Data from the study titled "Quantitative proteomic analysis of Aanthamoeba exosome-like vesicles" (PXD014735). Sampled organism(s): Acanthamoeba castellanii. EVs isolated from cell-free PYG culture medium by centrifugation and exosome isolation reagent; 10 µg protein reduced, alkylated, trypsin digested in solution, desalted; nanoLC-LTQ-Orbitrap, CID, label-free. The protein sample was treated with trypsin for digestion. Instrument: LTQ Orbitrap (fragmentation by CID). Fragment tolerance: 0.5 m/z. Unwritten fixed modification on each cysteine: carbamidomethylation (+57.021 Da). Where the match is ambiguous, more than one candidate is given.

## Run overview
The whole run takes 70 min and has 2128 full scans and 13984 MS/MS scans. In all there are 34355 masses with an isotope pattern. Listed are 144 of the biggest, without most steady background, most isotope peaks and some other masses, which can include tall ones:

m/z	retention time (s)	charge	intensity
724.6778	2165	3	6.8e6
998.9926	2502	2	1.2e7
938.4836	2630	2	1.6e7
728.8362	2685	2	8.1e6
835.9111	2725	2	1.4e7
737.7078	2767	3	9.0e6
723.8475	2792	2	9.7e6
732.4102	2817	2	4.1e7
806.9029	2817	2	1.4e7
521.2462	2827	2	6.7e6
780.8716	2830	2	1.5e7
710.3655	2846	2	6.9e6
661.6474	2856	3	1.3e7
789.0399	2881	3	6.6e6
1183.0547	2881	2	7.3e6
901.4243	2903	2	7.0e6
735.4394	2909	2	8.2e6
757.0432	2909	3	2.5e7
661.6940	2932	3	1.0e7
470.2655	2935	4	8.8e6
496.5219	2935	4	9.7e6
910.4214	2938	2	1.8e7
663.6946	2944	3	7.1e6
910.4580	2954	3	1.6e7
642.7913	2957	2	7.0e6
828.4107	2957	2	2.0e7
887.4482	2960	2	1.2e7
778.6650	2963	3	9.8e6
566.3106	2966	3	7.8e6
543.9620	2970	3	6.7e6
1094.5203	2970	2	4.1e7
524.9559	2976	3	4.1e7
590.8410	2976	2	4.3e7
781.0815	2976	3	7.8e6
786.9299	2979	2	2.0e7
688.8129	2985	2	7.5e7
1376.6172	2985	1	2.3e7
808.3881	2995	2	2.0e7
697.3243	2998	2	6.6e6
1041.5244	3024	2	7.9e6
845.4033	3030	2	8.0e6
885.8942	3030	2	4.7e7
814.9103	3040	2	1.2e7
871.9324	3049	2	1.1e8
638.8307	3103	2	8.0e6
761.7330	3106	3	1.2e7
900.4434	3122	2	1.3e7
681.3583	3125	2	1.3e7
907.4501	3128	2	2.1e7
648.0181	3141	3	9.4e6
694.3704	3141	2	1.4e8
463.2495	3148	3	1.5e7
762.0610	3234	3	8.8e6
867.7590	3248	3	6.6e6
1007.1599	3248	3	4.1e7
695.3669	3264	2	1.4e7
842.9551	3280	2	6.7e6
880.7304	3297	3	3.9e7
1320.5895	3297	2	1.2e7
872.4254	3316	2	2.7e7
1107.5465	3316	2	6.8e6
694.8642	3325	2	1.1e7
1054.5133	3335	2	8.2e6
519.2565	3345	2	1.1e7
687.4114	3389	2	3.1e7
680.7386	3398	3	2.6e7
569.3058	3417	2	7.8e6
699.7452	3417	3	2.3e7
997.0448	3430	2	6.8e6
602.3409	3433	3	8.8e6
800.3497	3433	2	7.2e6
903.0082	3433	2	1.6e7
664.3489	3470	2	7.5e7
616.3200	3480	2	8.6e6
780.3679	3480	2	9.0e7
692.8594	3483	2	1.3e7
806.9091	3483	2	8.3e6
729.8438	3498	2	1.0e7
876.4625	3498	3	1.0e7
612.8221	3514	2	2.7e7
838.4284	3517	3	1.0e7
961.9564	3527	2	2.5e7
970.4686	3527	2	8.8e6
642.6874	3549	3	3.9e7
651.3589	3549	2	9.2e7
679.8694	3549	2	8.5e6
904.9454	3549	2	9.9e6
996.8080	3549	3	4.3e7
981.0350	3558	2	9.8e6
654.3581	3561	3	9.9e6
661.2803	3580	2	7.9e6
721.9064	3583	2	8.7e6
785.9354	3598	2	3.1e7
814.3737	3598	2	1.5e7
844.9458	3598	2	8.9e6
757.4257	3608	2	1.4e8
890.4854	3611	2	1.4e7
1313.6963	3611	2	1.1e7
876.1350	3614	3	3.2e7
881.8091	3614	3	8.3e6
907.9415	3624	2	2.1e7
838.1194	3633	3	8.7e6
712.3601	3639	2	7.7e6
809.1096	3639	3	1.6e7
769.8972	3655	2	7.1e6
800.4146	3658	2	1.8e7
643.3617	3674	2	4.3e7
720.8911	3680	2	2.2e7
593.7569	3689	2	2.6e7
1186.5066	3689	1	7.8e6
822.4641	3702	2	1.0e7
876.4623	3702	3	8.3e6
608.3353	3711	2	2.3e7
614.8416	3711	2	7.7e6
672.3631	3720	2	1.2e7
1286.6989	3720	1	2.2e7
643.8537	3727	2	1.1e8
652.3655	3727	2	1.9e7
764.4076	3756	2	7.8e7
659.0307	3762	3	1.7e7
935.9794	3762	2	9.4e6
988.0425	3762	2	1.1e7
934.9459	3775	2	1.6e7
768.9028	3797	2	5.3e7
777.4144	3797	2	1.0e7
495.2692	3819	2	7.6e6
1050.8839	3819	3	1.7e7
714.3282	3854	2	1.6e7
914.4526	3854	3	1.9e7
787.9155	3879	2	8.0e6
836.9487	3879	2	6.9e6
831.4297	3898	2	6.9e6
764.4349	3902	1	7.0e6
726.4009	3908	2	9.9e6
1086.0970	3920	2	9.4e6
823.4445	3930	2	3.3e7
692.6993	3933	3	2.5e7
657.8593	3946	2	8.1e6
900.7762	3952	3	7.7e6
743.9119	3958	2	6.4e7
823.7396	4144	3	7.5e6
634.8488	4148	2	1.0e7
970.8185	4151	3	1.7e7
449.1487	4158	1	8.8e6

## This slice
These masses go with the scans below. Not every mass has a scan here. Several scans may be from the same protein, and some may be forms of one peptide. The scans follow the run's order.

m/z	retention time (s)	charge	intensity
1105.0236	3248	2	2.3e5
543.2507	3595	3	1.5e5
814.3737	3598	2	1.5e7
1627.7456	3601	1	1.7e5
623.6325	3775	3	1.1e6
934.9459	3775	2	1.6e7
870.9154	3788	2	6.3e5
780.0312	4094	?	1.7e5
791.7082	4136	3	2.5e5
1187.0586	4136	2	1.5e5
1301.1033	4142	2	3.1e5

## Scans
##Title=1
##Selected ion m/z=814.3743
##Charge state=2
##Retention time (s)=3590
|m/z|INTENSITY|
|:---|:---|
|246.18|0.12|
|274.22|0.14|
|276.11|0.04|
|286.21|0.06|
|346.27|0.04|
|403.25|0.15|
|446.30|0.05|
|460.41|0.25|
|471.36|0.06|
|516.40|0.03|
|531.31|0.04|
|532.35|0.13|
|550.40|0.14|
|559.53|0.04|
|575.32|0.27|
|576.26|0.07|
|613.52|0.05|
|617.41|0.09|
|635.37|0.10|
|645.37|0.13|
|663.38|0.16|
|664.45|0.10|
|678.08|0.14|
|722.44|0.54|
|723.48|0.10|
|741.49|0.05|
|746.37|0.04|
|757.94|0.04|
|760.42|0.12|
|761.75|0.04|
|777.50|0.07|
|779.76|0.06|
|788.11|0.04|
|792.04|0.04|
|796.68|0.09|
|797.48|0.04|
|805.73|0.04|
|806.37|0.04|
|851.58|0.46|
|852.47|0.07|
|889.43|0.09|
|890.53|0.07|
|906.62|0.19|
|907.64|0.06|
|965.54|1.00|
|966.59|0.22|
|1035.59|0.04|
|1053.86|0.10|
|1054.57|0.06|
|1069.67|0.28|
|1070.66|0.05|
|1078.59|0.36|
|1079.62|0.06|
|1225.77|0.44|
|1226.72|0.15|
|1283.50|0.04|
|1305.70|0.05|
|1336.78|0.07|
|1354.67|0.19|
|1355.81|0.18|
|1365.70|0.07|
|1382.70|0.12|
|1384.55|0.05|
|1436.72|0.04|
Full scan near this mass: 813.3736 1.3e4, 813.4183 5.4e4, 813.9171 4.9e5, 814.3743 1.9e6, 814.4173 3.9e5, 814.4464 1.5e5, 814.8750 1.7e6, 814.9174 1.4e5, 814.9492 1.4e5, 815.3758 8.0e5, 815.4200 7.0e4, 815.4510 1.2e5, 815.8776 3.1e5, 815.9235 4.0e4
Peak labels: y4 (460.41); y5 (575.32); y6 (722.44); y7 (851.58); y8 (965.54); y9 (1078.59); y10 (1225.77); y10^2 (613.52); y11 (1354.67); y11^2 (678.08); b2 (274.22); b3 (403.25); b4 (550.40); b5 (663.38); b6 (777.50); b7 (906.62); b10 (1283.50); b11 (1382.70); y11-18 (1336.78); b4-18 (532.35); b5-18 (645.37); b6-17 (760.42); b7-17 (889.43); b8-18 (1035.59); b11-17 (1365.70); b12-17 (1436.72); a5 (635.37); a2 or y2 (246.18); y5+i (576.26); y6+i (723.48); y7+i (852.47); b7+i (907.64); y8+i (966.59); y9+i (1079.62); y10+i (1226.72); y11+i (1355.81)
Best candidate: SWEFLNEFDDVAR
Confidence: near certain

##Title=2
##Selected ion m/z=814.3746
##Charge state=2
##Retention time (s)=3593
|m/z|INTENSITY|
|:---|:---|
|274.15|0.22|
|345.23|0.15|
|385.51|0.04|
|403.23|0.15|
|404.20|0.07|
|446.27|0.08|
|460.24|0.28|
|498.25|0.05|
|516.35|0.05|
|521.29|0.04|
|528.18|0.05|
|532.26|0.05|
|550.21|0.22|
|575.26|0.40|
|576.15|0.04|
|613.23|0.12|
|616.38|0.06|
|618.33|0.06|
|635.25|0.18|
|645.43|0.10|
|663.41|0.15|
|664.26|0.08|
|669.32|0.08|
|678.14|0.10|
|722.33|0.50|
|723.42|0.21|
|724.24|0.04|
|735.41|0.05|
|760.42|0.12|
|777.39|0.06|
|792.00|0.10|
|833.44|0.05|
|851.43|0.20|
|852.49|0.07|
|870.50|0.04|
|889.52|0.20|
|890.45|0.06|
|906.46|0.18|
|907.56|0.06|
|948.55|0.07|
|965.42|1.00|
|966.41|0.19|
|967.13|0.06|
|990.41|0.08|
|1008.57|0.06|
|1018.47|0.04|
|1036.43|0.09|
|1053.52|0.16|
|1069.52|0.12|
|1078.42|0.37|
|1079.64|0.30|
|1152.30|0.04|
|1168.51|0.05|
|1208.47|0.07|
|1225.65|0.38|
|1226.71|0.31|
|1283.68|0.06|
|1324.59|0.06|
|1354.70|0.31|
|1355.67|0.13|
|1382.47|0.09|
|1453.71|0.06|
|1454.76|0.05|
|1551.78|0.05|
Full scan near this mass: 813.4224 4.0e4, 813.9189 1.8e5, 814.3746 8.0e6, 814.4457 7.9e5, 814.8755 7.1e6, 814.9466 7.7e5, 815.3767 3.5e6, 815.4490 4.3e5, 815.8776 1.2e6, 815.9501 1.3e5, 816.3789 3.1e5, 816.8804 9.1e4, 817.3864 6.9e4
Same precursor as scan 1 and at about the same time. The peaks in common include that scan's y6, y7, y8, y9, y10, y10^2, y11 and y11^2.
Peak labels: y3 (345.23); y4 (460.24); y5 (575.26); y6 (722.33); y7 (851.43); y8 (965.42); y9 (1078.42); y10 (1225.65); y10^2 (613.23); y11 (1354.70); y11^2 (678.14); b2 (274.15); b3 (403.23); b4 (550.21); b5 (663.41); b6 (777.39); b7 (906.46); b8 (1053.52); b9 (1168.51); b10 (1283.68); b11 (1382.47); b12 (1453.71); y7-18 (833.44); y8-17 (948.55); b4-18 (532.26); b5-18 (645.43); b6-17 (760.42); b8-17 (1036.43); a5 (635.25); y5+i (576.15); b5+i (664.26); y6+i (723.42); y7+i (852.49); b7+i (907.56); y8+i (966.41); y10+i (1226.71); y11+i (1355.67); b12+i (1454.76)
Best candidate: SWEFLNEFDDVAR
Confidence: near certain

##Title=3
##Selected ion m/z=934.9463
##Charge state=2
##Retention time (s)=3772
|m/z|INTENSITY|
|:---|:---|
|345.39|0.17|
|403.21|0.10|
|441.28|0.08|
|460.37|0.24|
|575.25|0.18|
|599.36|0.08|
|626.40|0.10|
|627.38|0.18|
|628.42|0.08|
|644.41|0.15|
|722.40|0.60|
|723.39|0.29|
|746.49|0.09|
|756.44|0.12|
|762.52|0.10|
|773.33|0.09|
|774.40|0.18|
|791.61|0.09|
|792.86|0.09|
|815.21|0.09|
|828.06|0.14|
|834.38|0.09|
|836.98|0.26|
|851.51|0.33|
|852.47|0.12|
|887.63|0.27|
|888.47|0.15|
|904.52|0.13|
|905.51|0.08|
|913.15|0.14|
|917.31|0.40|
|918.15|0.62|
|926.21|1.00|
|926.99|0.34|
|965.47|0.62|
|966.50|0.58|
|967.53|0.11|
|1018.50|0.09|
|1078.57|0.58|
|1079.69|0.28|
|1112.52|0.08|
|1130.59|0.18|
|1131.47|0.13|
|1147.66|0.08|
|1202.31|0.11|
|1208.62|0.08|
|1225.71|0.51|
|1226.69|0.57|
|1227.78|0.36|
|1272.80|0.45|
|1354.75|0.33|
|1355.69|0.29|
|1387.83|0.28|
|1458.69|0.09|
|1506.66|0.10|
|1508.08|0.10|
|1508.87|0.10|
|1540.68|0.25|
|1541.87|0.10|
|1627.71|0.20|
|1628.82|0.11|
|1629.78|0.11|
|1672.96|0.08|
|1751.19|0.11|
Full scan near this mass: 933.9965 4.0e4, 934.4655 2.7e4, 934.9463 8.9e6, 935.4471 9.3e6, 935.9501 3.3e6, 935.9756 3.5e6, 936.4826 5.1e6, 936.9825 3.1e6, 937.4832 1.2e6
Relative to scan 2, the neutral mass is about 241.14 Da heavier. Shared peaks include that scan's y4, y5, y6, y7, y8, y9, y10 and y11. Moved by the same mass: scan 2's b3 to 644.41 (b5 here), b4 to 791.61 (b6 here), b5 to 904.52 (b7 here), b6 to 1018.50 (b8 here), b7 to 1147.66 (b9 here).
Peak labels: y3 (345.39); y4 (460.37); y5 (575.25); y6 (722.40); y7 (851.51); y8 (965.47); y9 (1078.57); y10 (1225.71); y11 (1354.75); y12 (1540.68); y13 (1627.71); b5 (644.41); b6 (791.61); b7 (904.52); b8 (1018.50); b9 (1147.66); y7-17 (834.38); y10-17 (1208.62); b5-18 (626.40); b5-17 (627.38); b6-18 (773.33); b6-17 (774.40); b9-17 (1130.59); b12-18 (1506.66); precursor-18^2 (926.21); b5-17+i (628.42); y6+i (723.39); y7+i (852.47); b7+i (905.51); y9+i (1079.69); b9-17+i (1131.47); y11+i (1355.69); y12+i (1541.87); y13+i (1628.82)
Best candidate: QLSWEFLNEFDDVAR
Confidence: near certain

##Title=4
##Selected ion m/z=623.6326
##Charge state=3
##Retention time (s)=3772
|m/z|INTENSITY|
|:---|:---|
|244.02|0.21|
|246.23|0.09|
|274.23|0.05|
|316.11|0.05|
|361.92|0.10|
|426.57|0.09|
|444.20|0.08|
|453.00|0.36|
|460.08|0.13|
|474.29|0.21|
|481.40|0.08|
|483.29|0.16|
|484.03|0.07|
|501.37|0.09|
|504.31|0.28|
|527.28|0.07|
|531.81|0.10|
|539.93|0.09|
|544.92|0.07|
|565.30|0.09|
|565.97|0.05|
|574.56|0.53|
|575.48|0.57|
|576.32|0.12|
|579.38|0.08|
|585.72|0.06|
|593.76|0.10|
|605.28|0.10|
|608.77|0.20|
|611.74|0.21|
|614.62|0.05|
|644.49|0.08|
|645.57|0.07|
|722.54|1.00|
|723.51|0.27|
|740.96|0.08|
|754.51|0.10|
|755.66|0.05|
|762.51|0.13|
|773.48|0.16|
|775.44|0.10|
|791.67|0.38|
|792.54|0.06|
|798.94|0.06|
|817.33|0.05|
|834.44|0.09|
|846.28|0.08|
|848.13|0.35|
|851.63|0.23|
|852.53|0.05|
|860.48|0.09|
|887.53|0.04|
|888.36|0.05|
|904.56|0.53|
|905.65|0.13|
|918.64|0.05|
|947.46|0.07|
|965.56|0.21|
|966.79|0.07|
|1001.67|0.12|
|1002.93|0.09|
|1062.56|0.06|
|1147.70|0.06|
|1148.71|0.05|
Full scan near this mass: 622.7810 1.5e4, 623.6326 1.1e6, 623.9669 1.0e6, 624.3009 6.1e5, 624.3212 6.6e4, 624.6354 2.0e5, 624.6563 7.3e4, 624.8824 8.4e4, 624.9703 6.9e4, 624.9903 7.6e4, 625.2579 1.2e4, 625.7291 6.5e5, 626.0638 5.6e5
Same neutral mass as scan 3, at another charge and at about the same time. The peaks in common include that scan's b5, b6, b7, b9, y5, y6, y7 and y8.
Peak labels: y2 (246.23); y5 (575.48); y6 (722.54); y6^2 (361.92); y7 (851.63); y7^2 (426.57); y8 (965.56); y8^2 (483.29); y9^2 (539.93); b5 (644.49); b6 (791.67); b7 (904.56); b7^2 (453.00); b9 (1147.70); b9^2 (574.56); b14^2 (848.13); b6-18 (773.48); y5+i (576.32); y6+i (723.51); b6+i (792.54); y7+i (852.53); b7+i (905.65)
Best candidate: QLSWEFLNEFDDVAR
Confidence: near certain

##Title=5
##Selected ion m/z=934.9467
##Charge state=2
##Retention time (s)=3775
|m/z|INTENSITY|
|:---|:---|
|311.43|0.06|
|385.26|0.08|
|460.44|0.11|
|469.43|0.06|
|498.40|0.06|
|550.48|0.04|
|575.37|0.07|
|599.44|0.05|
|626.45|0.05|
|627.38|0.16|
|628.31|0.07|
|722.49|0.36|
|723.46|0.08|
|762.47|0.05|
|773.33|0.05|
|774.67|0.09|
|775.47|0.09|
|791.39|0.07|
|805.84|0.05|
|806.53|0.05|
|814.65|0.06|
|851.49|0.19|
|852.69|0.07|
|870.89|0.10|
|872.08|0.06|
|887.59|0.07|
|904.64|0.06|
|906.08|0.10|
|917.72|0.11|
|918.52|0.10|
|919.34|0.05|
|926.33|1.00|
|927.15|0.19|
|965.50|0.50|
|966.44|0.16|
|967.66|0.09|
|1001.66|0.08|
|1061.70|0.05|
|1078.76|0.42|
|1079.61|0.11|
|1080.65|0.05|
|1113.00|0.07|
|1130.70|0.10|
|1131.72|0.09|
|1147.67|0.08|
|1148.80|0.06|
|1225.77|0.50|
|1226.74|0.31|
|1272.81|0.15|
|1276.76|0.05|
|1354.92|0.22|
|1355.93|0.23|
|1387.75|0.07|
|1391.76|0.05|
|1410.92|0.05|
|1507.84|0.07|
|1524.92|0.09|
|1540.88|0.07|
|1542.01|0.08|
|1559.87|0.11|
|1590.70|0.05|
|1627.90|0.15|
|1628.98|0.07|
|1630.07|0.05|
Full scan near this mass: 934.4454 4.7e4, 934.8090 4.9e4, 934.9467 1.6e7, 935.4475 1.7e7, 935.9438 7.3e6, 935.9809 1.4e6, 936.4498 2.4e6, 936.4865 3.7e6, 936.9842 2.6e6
Same precursor as scan 3 and at about the same time. Recurring here: scan 3's y6, y7, y8, y9, y10, y11, y12 and y13.
Peak labels: y4 (460.44); y5 (575.37); y6 (722.49); y7 (851.49); y8 (965.50); y9 (1078.76); y10 (1225.77); y11 (1354.92); y12 (1540.88); y13 (1627.90); y13^2 (814.65); y14^2 (870.89); b6 (791.39); b7 (904.64); b9 (1147.67); b12 (1524.92); y9-17 (1061.70); b3-18 (311.43); b4-17 (498.40); b5-18 (626.45); b5-17 (627.38); b6-18 (773.33); b6-17 (774.67); b7-17 (887.59); b8-17 (1001.66); b9-17 (1130.70); b10-18 (1276.76); b11-18 (1391.76); b12-17 (1507.84); precursor-18^2 (926.33); b5-17+i (628.31); y6+i (723.46); y8+i (966.44); y9+i (1079.61); b9-17+i (1131.72); b9+i (1148.80); y10+i (1226.74); y11+i (1355.93); y12+i (1542.01); y13+i (1628.98)
Best candidate: QLSWEFLNEFDDVAR
Confidence: near certain

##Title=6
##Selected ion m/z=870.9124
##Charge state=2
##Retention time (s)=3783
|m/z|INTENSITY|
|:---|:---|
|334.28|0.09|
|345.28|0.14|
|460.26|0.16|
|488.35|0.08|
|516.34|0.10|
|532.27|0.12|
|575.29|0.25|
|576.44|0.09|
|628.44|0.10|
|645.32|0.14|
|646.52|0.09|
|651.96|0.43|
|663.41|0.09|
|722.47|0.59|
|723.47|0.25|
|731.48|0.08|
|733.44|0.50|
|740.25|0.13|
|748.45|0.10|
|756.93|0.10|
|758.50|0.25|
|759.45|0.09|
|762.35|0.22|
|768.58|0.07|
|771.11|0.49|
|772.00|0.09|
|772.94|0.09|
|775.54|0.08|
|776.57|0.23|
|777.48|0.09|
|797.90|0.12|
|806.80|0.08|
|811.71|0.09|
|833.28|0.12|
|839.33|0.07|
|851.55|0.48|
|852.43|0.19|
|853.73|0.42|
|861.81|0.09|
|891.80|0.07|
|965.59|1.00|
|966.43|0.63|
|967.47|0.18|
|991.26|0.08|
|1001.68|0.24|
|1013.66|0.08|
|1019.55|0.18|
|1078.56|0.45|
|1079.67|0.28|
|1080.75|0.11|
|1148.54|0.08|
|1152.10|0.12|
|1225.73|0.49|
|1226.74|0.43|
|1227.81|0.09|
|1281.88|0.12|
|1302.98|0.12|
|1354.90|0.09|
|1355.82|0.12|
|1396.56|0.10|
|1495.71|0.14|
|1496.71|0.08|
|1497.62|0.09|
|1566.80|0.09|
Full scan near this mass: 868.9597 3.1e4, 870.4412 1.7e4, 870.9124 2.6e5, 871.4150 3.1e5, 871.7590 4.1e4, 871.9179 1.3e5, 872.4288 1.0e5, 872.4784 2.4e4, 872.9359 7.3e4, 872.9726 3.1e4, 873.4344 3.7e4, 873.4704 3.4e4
Relative to scan 2, this peptide measures about 113.08 Da heavier. The peaks in common include scan 2's y4, y5, y6, y7, y8, y9, y10 and y11. Shifted by that mass: scan 2's b3 to 516.34 (b4 here), b4 to 663.41 (b5 here), b5 to 776.57 (b6 here), b7 to 1019.55 (b8 here), b10 to 1396.56 (b11 here).
Peak labels: y3 (345.28); y4 (460.26); y5 (575.29); y6 (722.47); y7 (851.55); y8 (965.59); y9 (1078.56); y10 (1225.73); y11 (1354.90); y12^2 (771.11); b4 (516.34); b5 (663.41); b6 (776.57); b8 (1019.55); b11 (1396.56); b12 (1495.71); b13 (1566.80); b5-18 (645.32); b6-18 (758.50); b8-18 (1001.68); b9-18 (1148.54); a4 (488.35); a6 (748.45); precursor-18^2 (861.81); y5+i (576.44); y6+i (723.47); b6-18+i (759.45); b6+i (777.48); y7+i (852.43); y8+i (966.43); y9+i (1079.67); y10+i (1226.74); b12+i (1496.71)
Best candidate: LSWEFLNEFDDVAR
Confidence: near certain

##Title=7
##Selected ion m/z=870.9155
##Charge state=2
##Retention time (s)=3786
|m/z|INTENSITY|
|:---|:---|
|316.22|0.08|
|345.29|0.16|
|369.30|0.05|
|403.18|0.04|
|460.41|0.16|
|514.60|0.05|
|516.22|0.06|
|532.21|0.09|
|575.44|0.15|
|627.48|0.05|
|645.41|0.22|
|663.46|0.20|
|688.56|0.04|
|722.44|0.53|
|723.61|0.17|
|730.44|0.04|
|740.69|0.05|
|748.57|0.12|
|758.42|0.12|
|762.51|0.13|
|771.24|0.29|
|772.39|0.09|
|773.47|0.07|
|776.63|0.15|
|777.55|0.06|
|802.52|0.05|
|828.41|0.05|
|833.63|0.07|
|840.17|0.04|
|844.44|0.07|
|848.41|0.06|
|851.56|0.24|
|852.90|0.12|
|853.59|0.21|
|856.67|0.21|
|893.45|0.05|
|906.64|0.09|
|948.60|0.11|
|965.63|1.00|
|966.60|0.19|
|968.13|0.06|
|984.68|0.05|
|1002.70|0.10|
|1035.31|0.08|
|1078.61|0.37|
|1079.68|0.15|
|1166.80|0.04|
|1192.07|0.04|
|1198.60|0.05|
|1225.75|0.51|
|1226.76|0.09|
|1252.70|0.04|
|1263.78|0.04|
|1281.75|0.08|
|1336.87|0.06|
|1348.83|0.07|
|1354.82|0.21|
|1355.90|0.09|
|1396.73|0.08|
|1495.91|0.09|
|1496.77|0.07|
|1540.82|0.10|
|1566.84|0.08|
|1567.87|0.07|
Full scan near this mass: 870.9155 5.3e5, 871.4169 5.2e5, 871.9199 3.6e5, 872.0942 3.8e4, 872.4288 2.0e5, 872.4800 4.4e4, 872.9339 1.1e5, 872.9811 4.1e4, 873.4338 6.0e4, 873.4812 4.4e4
Same precursor as scan 6 and at about the same time. Shared peaks include that scan's y5, y6, y7, y8, y9, y10, y11 and y12^2.
Peak labels: y3 (345.29); y4 (460.41); y5 (575.44); y6 (722.44); y7 (851.56); y8 (965.63); y9 (1078.61); y10 (1225.75); y11 (1354.82); y12 (1540.82); y12^2 (771.24); b5 (663.46); b6 (776.63); b9 (1166.80); b10 (1281.75); b11 (1396.73); b12 (1495.91); b13 (1566.84); y7-18 (833.63); y8-17 (948.60); y11-18 (1336.87); b3-18 (369.30); b5-18 (645.41); b6-18 (758.42); b8-17 (1002.70); b10-18 (1263.78); a6 (748.57); y6+i (723.61); b6+i (777.55); y8+i (966.60); y9+i (1079.68); y10+i (1226.76); y11+i (1355.90); b12+i (1496.77); b13+i (1567.87)
Best candidate: LSWEFLNEFDDVAR
Confidence: near certain

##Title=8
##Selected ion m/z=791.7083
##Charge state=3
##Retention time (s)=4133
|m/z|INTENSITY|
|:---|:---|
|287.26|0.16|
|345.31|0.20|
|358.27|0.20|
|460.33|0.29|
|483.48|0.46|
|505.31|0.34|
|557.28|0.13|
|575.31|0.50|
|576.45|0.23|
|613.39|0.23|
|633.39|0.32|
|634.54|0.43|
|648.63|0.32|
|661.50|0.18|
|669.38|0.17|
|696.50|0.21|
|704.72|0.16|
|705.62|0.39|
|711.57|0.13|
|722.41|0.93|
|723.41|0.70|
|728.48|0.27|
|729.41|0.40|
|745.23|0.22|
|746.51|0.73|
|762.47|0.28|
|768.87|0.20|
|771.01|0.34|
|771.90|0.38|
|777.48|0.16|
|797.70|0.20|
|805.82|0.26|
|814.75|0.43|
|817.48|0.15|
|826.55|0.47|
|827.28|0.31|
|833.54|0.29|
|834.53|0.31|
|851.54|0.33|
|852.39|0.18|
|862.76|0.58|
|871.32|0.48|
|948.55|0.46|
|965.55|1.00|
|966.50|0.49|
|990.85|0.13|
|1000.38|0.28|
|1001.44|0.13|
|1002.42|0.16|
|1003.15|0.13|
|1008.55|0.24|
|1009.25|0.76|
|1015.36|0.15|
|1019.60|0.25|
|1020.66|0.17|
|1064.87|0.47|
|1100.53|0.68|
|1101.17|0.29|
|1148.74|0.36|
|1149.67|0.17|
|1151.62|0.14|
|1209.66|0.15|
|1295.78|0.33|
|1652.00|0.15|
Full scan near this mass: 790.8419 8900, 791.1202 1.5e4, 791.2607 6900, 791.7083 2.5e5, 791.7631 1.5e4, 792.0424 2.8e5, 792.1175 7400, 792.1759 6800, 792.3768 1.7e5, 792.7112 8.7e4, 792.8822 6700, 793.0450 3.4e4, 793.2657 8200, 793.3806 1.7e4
Relative to scan 5, the neutral mass is about 504.22 Da heavier. The peaks in common include that scan's y4, y5, y6, y7, y8, y13^2 and y14^2. Moved by the same mass: scan 5's b6 to 1295.78 (b11 here), b9 to 1652.00 (b14 here).
Peak labels: y3 (345.31); y4 (460.33); y5 (575.31); y6 (722.41); y7 (851.54); y8 (965.55); y8^2 (483.48); y10^2 (613.39); y12^2 (771.01); y13^2 (814.75); y14^2 (871.32); y16^2 (1008.55); y18^2 (1101.17); y19^2 (1151.62); b3 (287.26); b4 (358.27); b5 (505.31); b6 (633.39); b7 (746.51); b8 (833.54); b9 (1019.60); b10 (1148.74); b11 (1295.78); b11^2 (648.63); b14 (1652.00); b14^2 (826.55); b17^2 (1015.36); b18^2 (1064.87); y5-18 (557.28); b7-18 (728.48); b14-18^2 (817.48); b16-18^2 or y8-17 (948.55); y5+i (576.45); y7+i (852.39); y8+i (966.50); b9+i (1020.66); b10+i (1149.67)
Best candidate: ATNAFQLSWEFLNEFDDVAR
Confidence: near certain

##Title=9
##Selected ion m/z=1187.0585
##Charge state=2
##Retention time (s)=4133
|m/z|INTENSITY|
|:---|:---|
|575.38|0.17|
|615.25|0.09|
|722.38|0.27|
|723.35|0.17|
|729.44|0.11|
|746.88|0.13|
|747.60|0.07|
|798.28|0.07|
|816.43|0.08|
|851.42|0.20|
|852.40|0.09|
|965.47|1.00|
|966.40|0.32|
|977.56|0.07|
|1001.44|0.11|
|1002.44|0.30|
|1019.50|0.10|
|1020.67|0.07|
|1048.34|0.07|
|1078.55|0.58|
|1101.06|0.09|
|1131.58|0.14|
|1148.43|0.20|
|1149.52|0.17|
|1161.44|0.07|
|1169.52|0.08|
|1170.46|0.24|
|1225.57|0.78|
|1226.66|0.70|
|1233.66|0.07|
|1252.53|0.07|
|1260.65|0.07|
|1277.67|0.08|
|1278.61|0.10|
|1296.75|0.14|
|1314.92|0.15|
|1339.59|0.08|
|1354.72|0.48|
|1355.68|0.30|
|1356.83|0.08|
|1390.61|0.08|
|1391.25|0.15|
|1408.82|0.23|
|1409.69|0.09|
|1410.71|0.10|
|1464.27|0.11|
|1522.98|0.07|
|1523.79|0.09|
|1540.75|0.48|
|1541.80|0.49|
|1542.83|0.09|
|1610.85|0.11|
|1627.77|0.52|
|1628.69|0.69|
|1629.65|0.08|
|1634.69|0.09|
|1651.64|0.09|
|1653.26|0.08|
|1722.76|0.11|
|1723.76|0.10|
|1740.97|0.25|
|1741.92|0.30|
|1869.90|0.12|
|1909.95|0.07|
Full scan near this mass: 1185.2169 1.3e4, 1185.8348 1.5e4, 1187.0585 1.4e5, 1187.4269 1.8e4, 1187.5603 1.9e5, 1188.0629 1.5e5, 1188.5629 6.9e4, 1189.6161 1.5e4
Same neutral mass as scan 8, in a different charge state and at about the same time. Shared peaks include that scan's b9, b10, y5, y6, y7, y8 and y18^2.
Peak labels: y5 (575.38); y6 (722.38); y7 (851.42); y8 (965.47); y9 (1078.55); y10 (1225.57); y11 (1354.72); y12 (1540.75); y13 (1627.77); y14 (1740.97); y18^2 (1101.06); b9 (1019.50); b10 (1148.43); b12 (1408.82); y12-17 (1523.79); y13-17 (1610.85); y14-18 (1722.76); b6-18 (615.25); b7-17 (729.44); b8-17 (816.43); b9-18 (1001.44); b9-17 (1002.44); b10-17 (1131.58); b11-18 (1277.67); b11-17 (1278.61); b14-17 (1634.69); y6+i (723.35); y7+i (852.40); y8+i (966.40); b9+i (1020.67); b10+i (1149.52); y10+i (1226.66); y11+i (1355.68); b12+i (1409.69); y12+i (1541.80); y14-18+i (1723.76); y14+i (1741.92)
Best candidate: ATNAFQLSWEFLNEFDDVAR
Confidence: near certain

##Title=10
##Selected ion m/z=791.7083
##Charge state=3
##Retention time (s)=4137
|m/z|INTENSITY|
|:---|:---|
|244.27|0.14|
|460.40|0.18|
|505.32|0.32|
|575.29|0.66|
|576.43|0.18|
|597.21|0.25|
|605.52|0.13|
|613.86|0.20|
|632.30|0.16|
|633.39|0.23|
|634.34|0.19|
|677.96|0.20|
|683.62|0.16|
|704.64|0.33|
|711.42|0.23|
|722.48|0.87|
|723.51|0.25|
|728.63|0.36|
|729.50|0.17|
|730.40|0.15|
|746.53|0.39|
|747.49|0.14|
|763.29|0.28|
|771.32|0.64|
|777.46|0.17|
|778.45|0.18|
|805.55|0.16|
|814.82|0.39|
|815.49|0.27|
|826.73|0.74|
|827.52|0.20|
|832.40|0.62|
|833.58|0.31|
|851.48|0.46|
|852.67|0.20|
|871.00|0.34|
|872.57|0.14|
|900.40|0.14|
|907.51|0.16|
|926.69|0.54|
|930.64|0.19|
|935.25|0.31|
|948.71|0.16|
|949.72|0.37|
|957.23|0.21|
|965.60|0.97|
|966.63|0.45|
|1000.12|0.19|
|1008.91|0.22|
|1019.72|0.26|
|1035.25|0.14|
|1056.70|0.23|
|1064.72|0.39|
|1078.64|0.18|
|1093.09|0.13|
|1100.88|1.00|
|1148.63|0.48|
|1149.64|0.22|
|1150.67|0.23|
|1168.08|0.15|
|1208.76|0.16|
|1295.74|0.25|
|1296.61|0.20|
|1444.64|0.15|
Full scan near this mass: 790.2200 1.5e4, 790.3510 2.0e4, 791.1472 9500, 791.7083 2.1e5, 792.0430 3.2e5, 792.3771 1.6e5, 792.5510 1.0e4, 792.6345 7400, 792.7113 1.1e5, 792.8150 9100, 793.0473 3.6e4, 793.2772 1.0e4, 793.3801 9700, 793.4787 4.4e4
Same precursor as scan 8 and at about the same time. Shared peaks include scan 8's y4, y6, y7, y8, y12^2, y13^2, y14^2 and y16^2.
Peak labels: y4 (460.40); y6 (722.48); y7 (851.48); y8 (965.60); y9 (1078.64); y11^2 (677.96); y12^2 (771.32); y13^2 (814.82); y14^2 (871.00); y15^2 (935.25); y16^2 (1008.91); b5 (505.32); b6 (633.39); b7 (746.53); b9 (1019.72); b10 (1148.63); b11 (1295.74); b14^2 (826.73); b15^2 (900.40); b18^2 (1064.72); y17-18^2 (1035.25); b8-18 (815.49); b16-18^2 (948.71); a8 or y13-18^2 (805.55); y6+i (723.51); b7+i (747.49); y7+i (852.67); y8+i (966.63); b10+i (1149.64); b11+i (1296.61)
Best candidate: ATNAFQLSWEFLNEFDDVAR
Confidence: near certain

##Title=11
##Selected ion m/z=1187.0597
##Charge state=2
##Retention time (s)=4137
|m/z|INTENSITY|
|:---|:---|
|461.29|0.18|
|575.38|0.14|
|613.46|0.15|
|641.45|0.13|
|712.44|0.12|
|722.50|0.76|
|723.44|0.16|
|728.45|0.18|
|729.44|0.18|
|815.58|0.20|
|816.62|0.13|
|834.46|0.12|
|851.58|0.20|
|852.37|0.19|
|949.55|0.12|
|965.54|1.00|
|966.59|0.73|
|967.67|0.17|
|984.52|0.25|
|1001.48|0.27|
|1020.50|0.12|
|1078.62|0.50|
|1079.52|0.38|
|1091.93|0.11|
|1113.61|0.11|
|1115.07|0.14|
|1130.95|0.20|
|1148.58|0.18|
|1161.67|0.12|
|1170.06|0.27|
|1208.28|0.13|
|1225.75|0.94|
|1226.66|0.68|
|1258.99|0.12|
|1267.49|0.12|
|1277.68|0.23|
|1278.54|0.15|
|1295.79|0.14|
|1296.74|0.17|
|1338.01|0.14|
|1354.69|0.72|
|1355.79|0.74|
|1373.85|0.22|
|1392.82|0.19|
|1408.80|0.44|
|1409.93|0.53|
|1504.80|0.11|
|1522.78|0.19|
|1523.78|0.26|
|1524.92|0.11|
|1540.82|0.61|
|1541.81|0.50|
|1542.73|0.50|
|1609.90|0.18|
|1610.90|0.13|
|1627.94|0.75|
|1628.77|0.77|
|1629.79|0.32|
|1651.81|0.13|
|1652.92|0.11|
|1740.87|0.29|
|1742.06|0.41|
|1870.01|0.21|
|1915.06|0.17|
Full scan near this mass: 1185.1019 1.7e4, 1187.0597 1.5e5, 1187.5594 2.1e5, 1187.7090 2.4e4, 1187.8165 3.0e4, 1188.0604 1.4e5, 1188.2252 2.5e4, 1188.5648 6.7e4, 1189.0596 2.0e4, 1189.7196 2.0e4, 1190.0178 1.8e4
The same neutral mass as scan 8, in a different charge state and at about the same time. Shared peaks include scan 8's b10, b11, b14, y5, y6, y7, y8 and y10^2.
Peak labels: y5 (575.38); y6 (722.50); y7 (851.58); y8 (965.54); y9 (1078.62); y10 (1225.75); y10^2 (613.46); y11 (1354.69); y12 (1540.82); y13 (1627.94); y14 (1740.87); b10 (1148.58); b11 (1295.79); b12 (1408.80); b14 (1651.81); y7-17 (834.46); y12-17 (1523.78); y13-18 (1609.90); b7-18 (728.45); b7-17 (729.44); b8-18 (815.58); b11-18 (1277.68); b13-18 (1504.80); b13 or y12-18 (1522.78); y6+i (723.44); b8-18+i (816.62); y8+i (966.59); y9+i (1079.52); y10+i (1226.66); b11-18+i (1278.54); y11+i (1355.79); y12-17+i (1524.92); y12+i (1541.81); y13-18+i (1610.90); y13+i (1628.77); b14+i (1652.92)
Best candidate: ATNAFQLSWEFLNEFDDVAR
Confidence: near certain

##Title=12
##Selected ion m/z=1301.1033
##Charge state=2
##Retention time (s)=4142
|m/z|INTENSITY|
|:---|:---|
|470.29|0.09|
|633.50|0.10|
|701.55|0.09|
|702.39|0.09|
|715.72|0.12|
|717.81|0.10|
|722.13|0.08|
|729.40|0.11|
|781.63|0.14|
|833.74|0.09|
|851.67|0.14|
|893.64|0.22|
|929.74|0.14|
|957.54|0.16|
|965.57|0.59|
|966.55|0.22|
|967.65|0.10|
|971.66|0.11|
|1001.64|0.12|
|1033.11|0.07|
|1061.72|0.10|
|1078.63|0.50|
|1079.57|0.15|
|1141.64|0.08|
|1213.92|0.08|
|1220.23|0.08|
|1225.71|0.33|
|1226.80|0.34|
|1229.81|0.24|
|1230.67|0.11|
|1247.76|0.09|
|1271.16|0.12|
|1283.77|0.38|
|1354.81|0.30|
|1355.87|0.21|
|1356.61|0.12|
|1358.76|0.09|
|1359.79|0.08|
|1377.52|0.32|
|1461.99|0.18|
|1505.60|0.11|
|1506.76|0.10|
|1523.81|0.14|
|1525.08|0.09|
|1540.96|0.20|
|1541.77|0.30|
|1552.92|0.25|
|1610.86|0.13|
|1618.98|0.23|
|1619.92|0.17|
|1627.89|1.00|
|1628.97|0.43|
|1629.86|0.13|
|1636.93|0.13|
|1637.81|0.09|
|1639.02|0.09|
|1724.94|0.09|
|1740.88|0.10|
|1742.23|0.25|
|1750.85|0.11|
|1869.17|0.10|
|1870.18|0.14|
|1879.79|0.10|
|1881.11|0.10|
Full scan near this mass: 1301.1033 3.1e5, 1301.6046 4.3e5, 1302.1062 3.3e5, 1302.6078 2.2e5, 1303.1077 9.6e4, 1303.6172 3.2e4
Relative to scan 11, this peptide measures about 228.09 Da heavier. Recurring here: that scan's y8, y9, y10, y11, y12, y13 and y14. Shifted by that mass: that scan's b11 to 1523.81 (b13 here), b12 to 1636.93 (b14 here).
Peak labels: y8 (965.57); y9 (1078.63); y10 (1225.71); y11 (1354.81); y12 (1540.96); y13 (1627.89); y14 (1740.88); b10 (1061.72); b11 (1247.76); b13 (1523.81); b14 (1636.93); b15 (1750.85); y13-17 (1610.86); b9-17 (957.54); b11-18 (1229.81); b12-18 (1358.76); b14-18 (1618.98); y8+i (966.55); y9+i (1079.57); y11+i (1355.87); y13+i (1628.97); b14+i (1637.81)
Best candidate: LDATNAFQLSWEFLNEFDDVAR
Confidence: very likely

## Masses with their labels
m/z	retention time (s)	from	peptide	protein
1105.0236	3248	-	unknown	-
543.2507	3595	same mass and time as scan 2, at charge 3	SWEFLNEFDDVAR	Inosineuridine preferring nucleoside hydrolase family protein (L8GG65)
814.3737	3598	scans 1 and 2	SWEFLNEFDDVAR	Inosineuridine preferring nucleoside hydrolase family protein (L8GG65)
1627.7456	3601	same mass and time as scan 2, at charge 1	SWEFLNEFDDVAR	Inosineuridine preferring nucleoside hydrolase family protein (L8GG65)
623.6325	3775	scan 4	QLSWEFLNEFDDVAR	Inosineuridine preferring nucleoside hydrolase family protein (L8GG65)
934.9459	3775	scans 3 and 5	QLSWEFLNEFDDVAR	Inosineuridine preferring nucleoside hydrolase family protein (L8GG65)
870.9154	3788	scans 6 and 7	LSWEFLNEFDDVAR	Inosineuridine preferring nucleoside hydrolase family protein (L8GG65)
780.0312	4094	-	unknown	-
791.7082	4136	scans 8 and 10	ATNAFQLSWEFLNEFDDVAR	Inosineuridine preferring nucleoside hydrolase family protein (L8GG65)
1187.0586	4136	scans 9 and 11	ATNAFQLSWEFLNEFDDVAR	Inosineuridine preferring nucleoside hydrolase family protein (L8GG65)
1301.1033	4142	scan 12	LDATNAFQLSWEFLNEFDDVAR	Inosineuridine preferring nucleoside hydrolase family protein (L8GG65)

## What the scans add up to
- Scans 1, 2, 3, 4, 5, 6, 7, 8, 9, 10, 11 and 12: 5 peptides of Inosineuridine preferring nucleoside hydrolase family protein (ACA1_101060, L8GG65). These scans cover residues 224-245 of its 340 residues.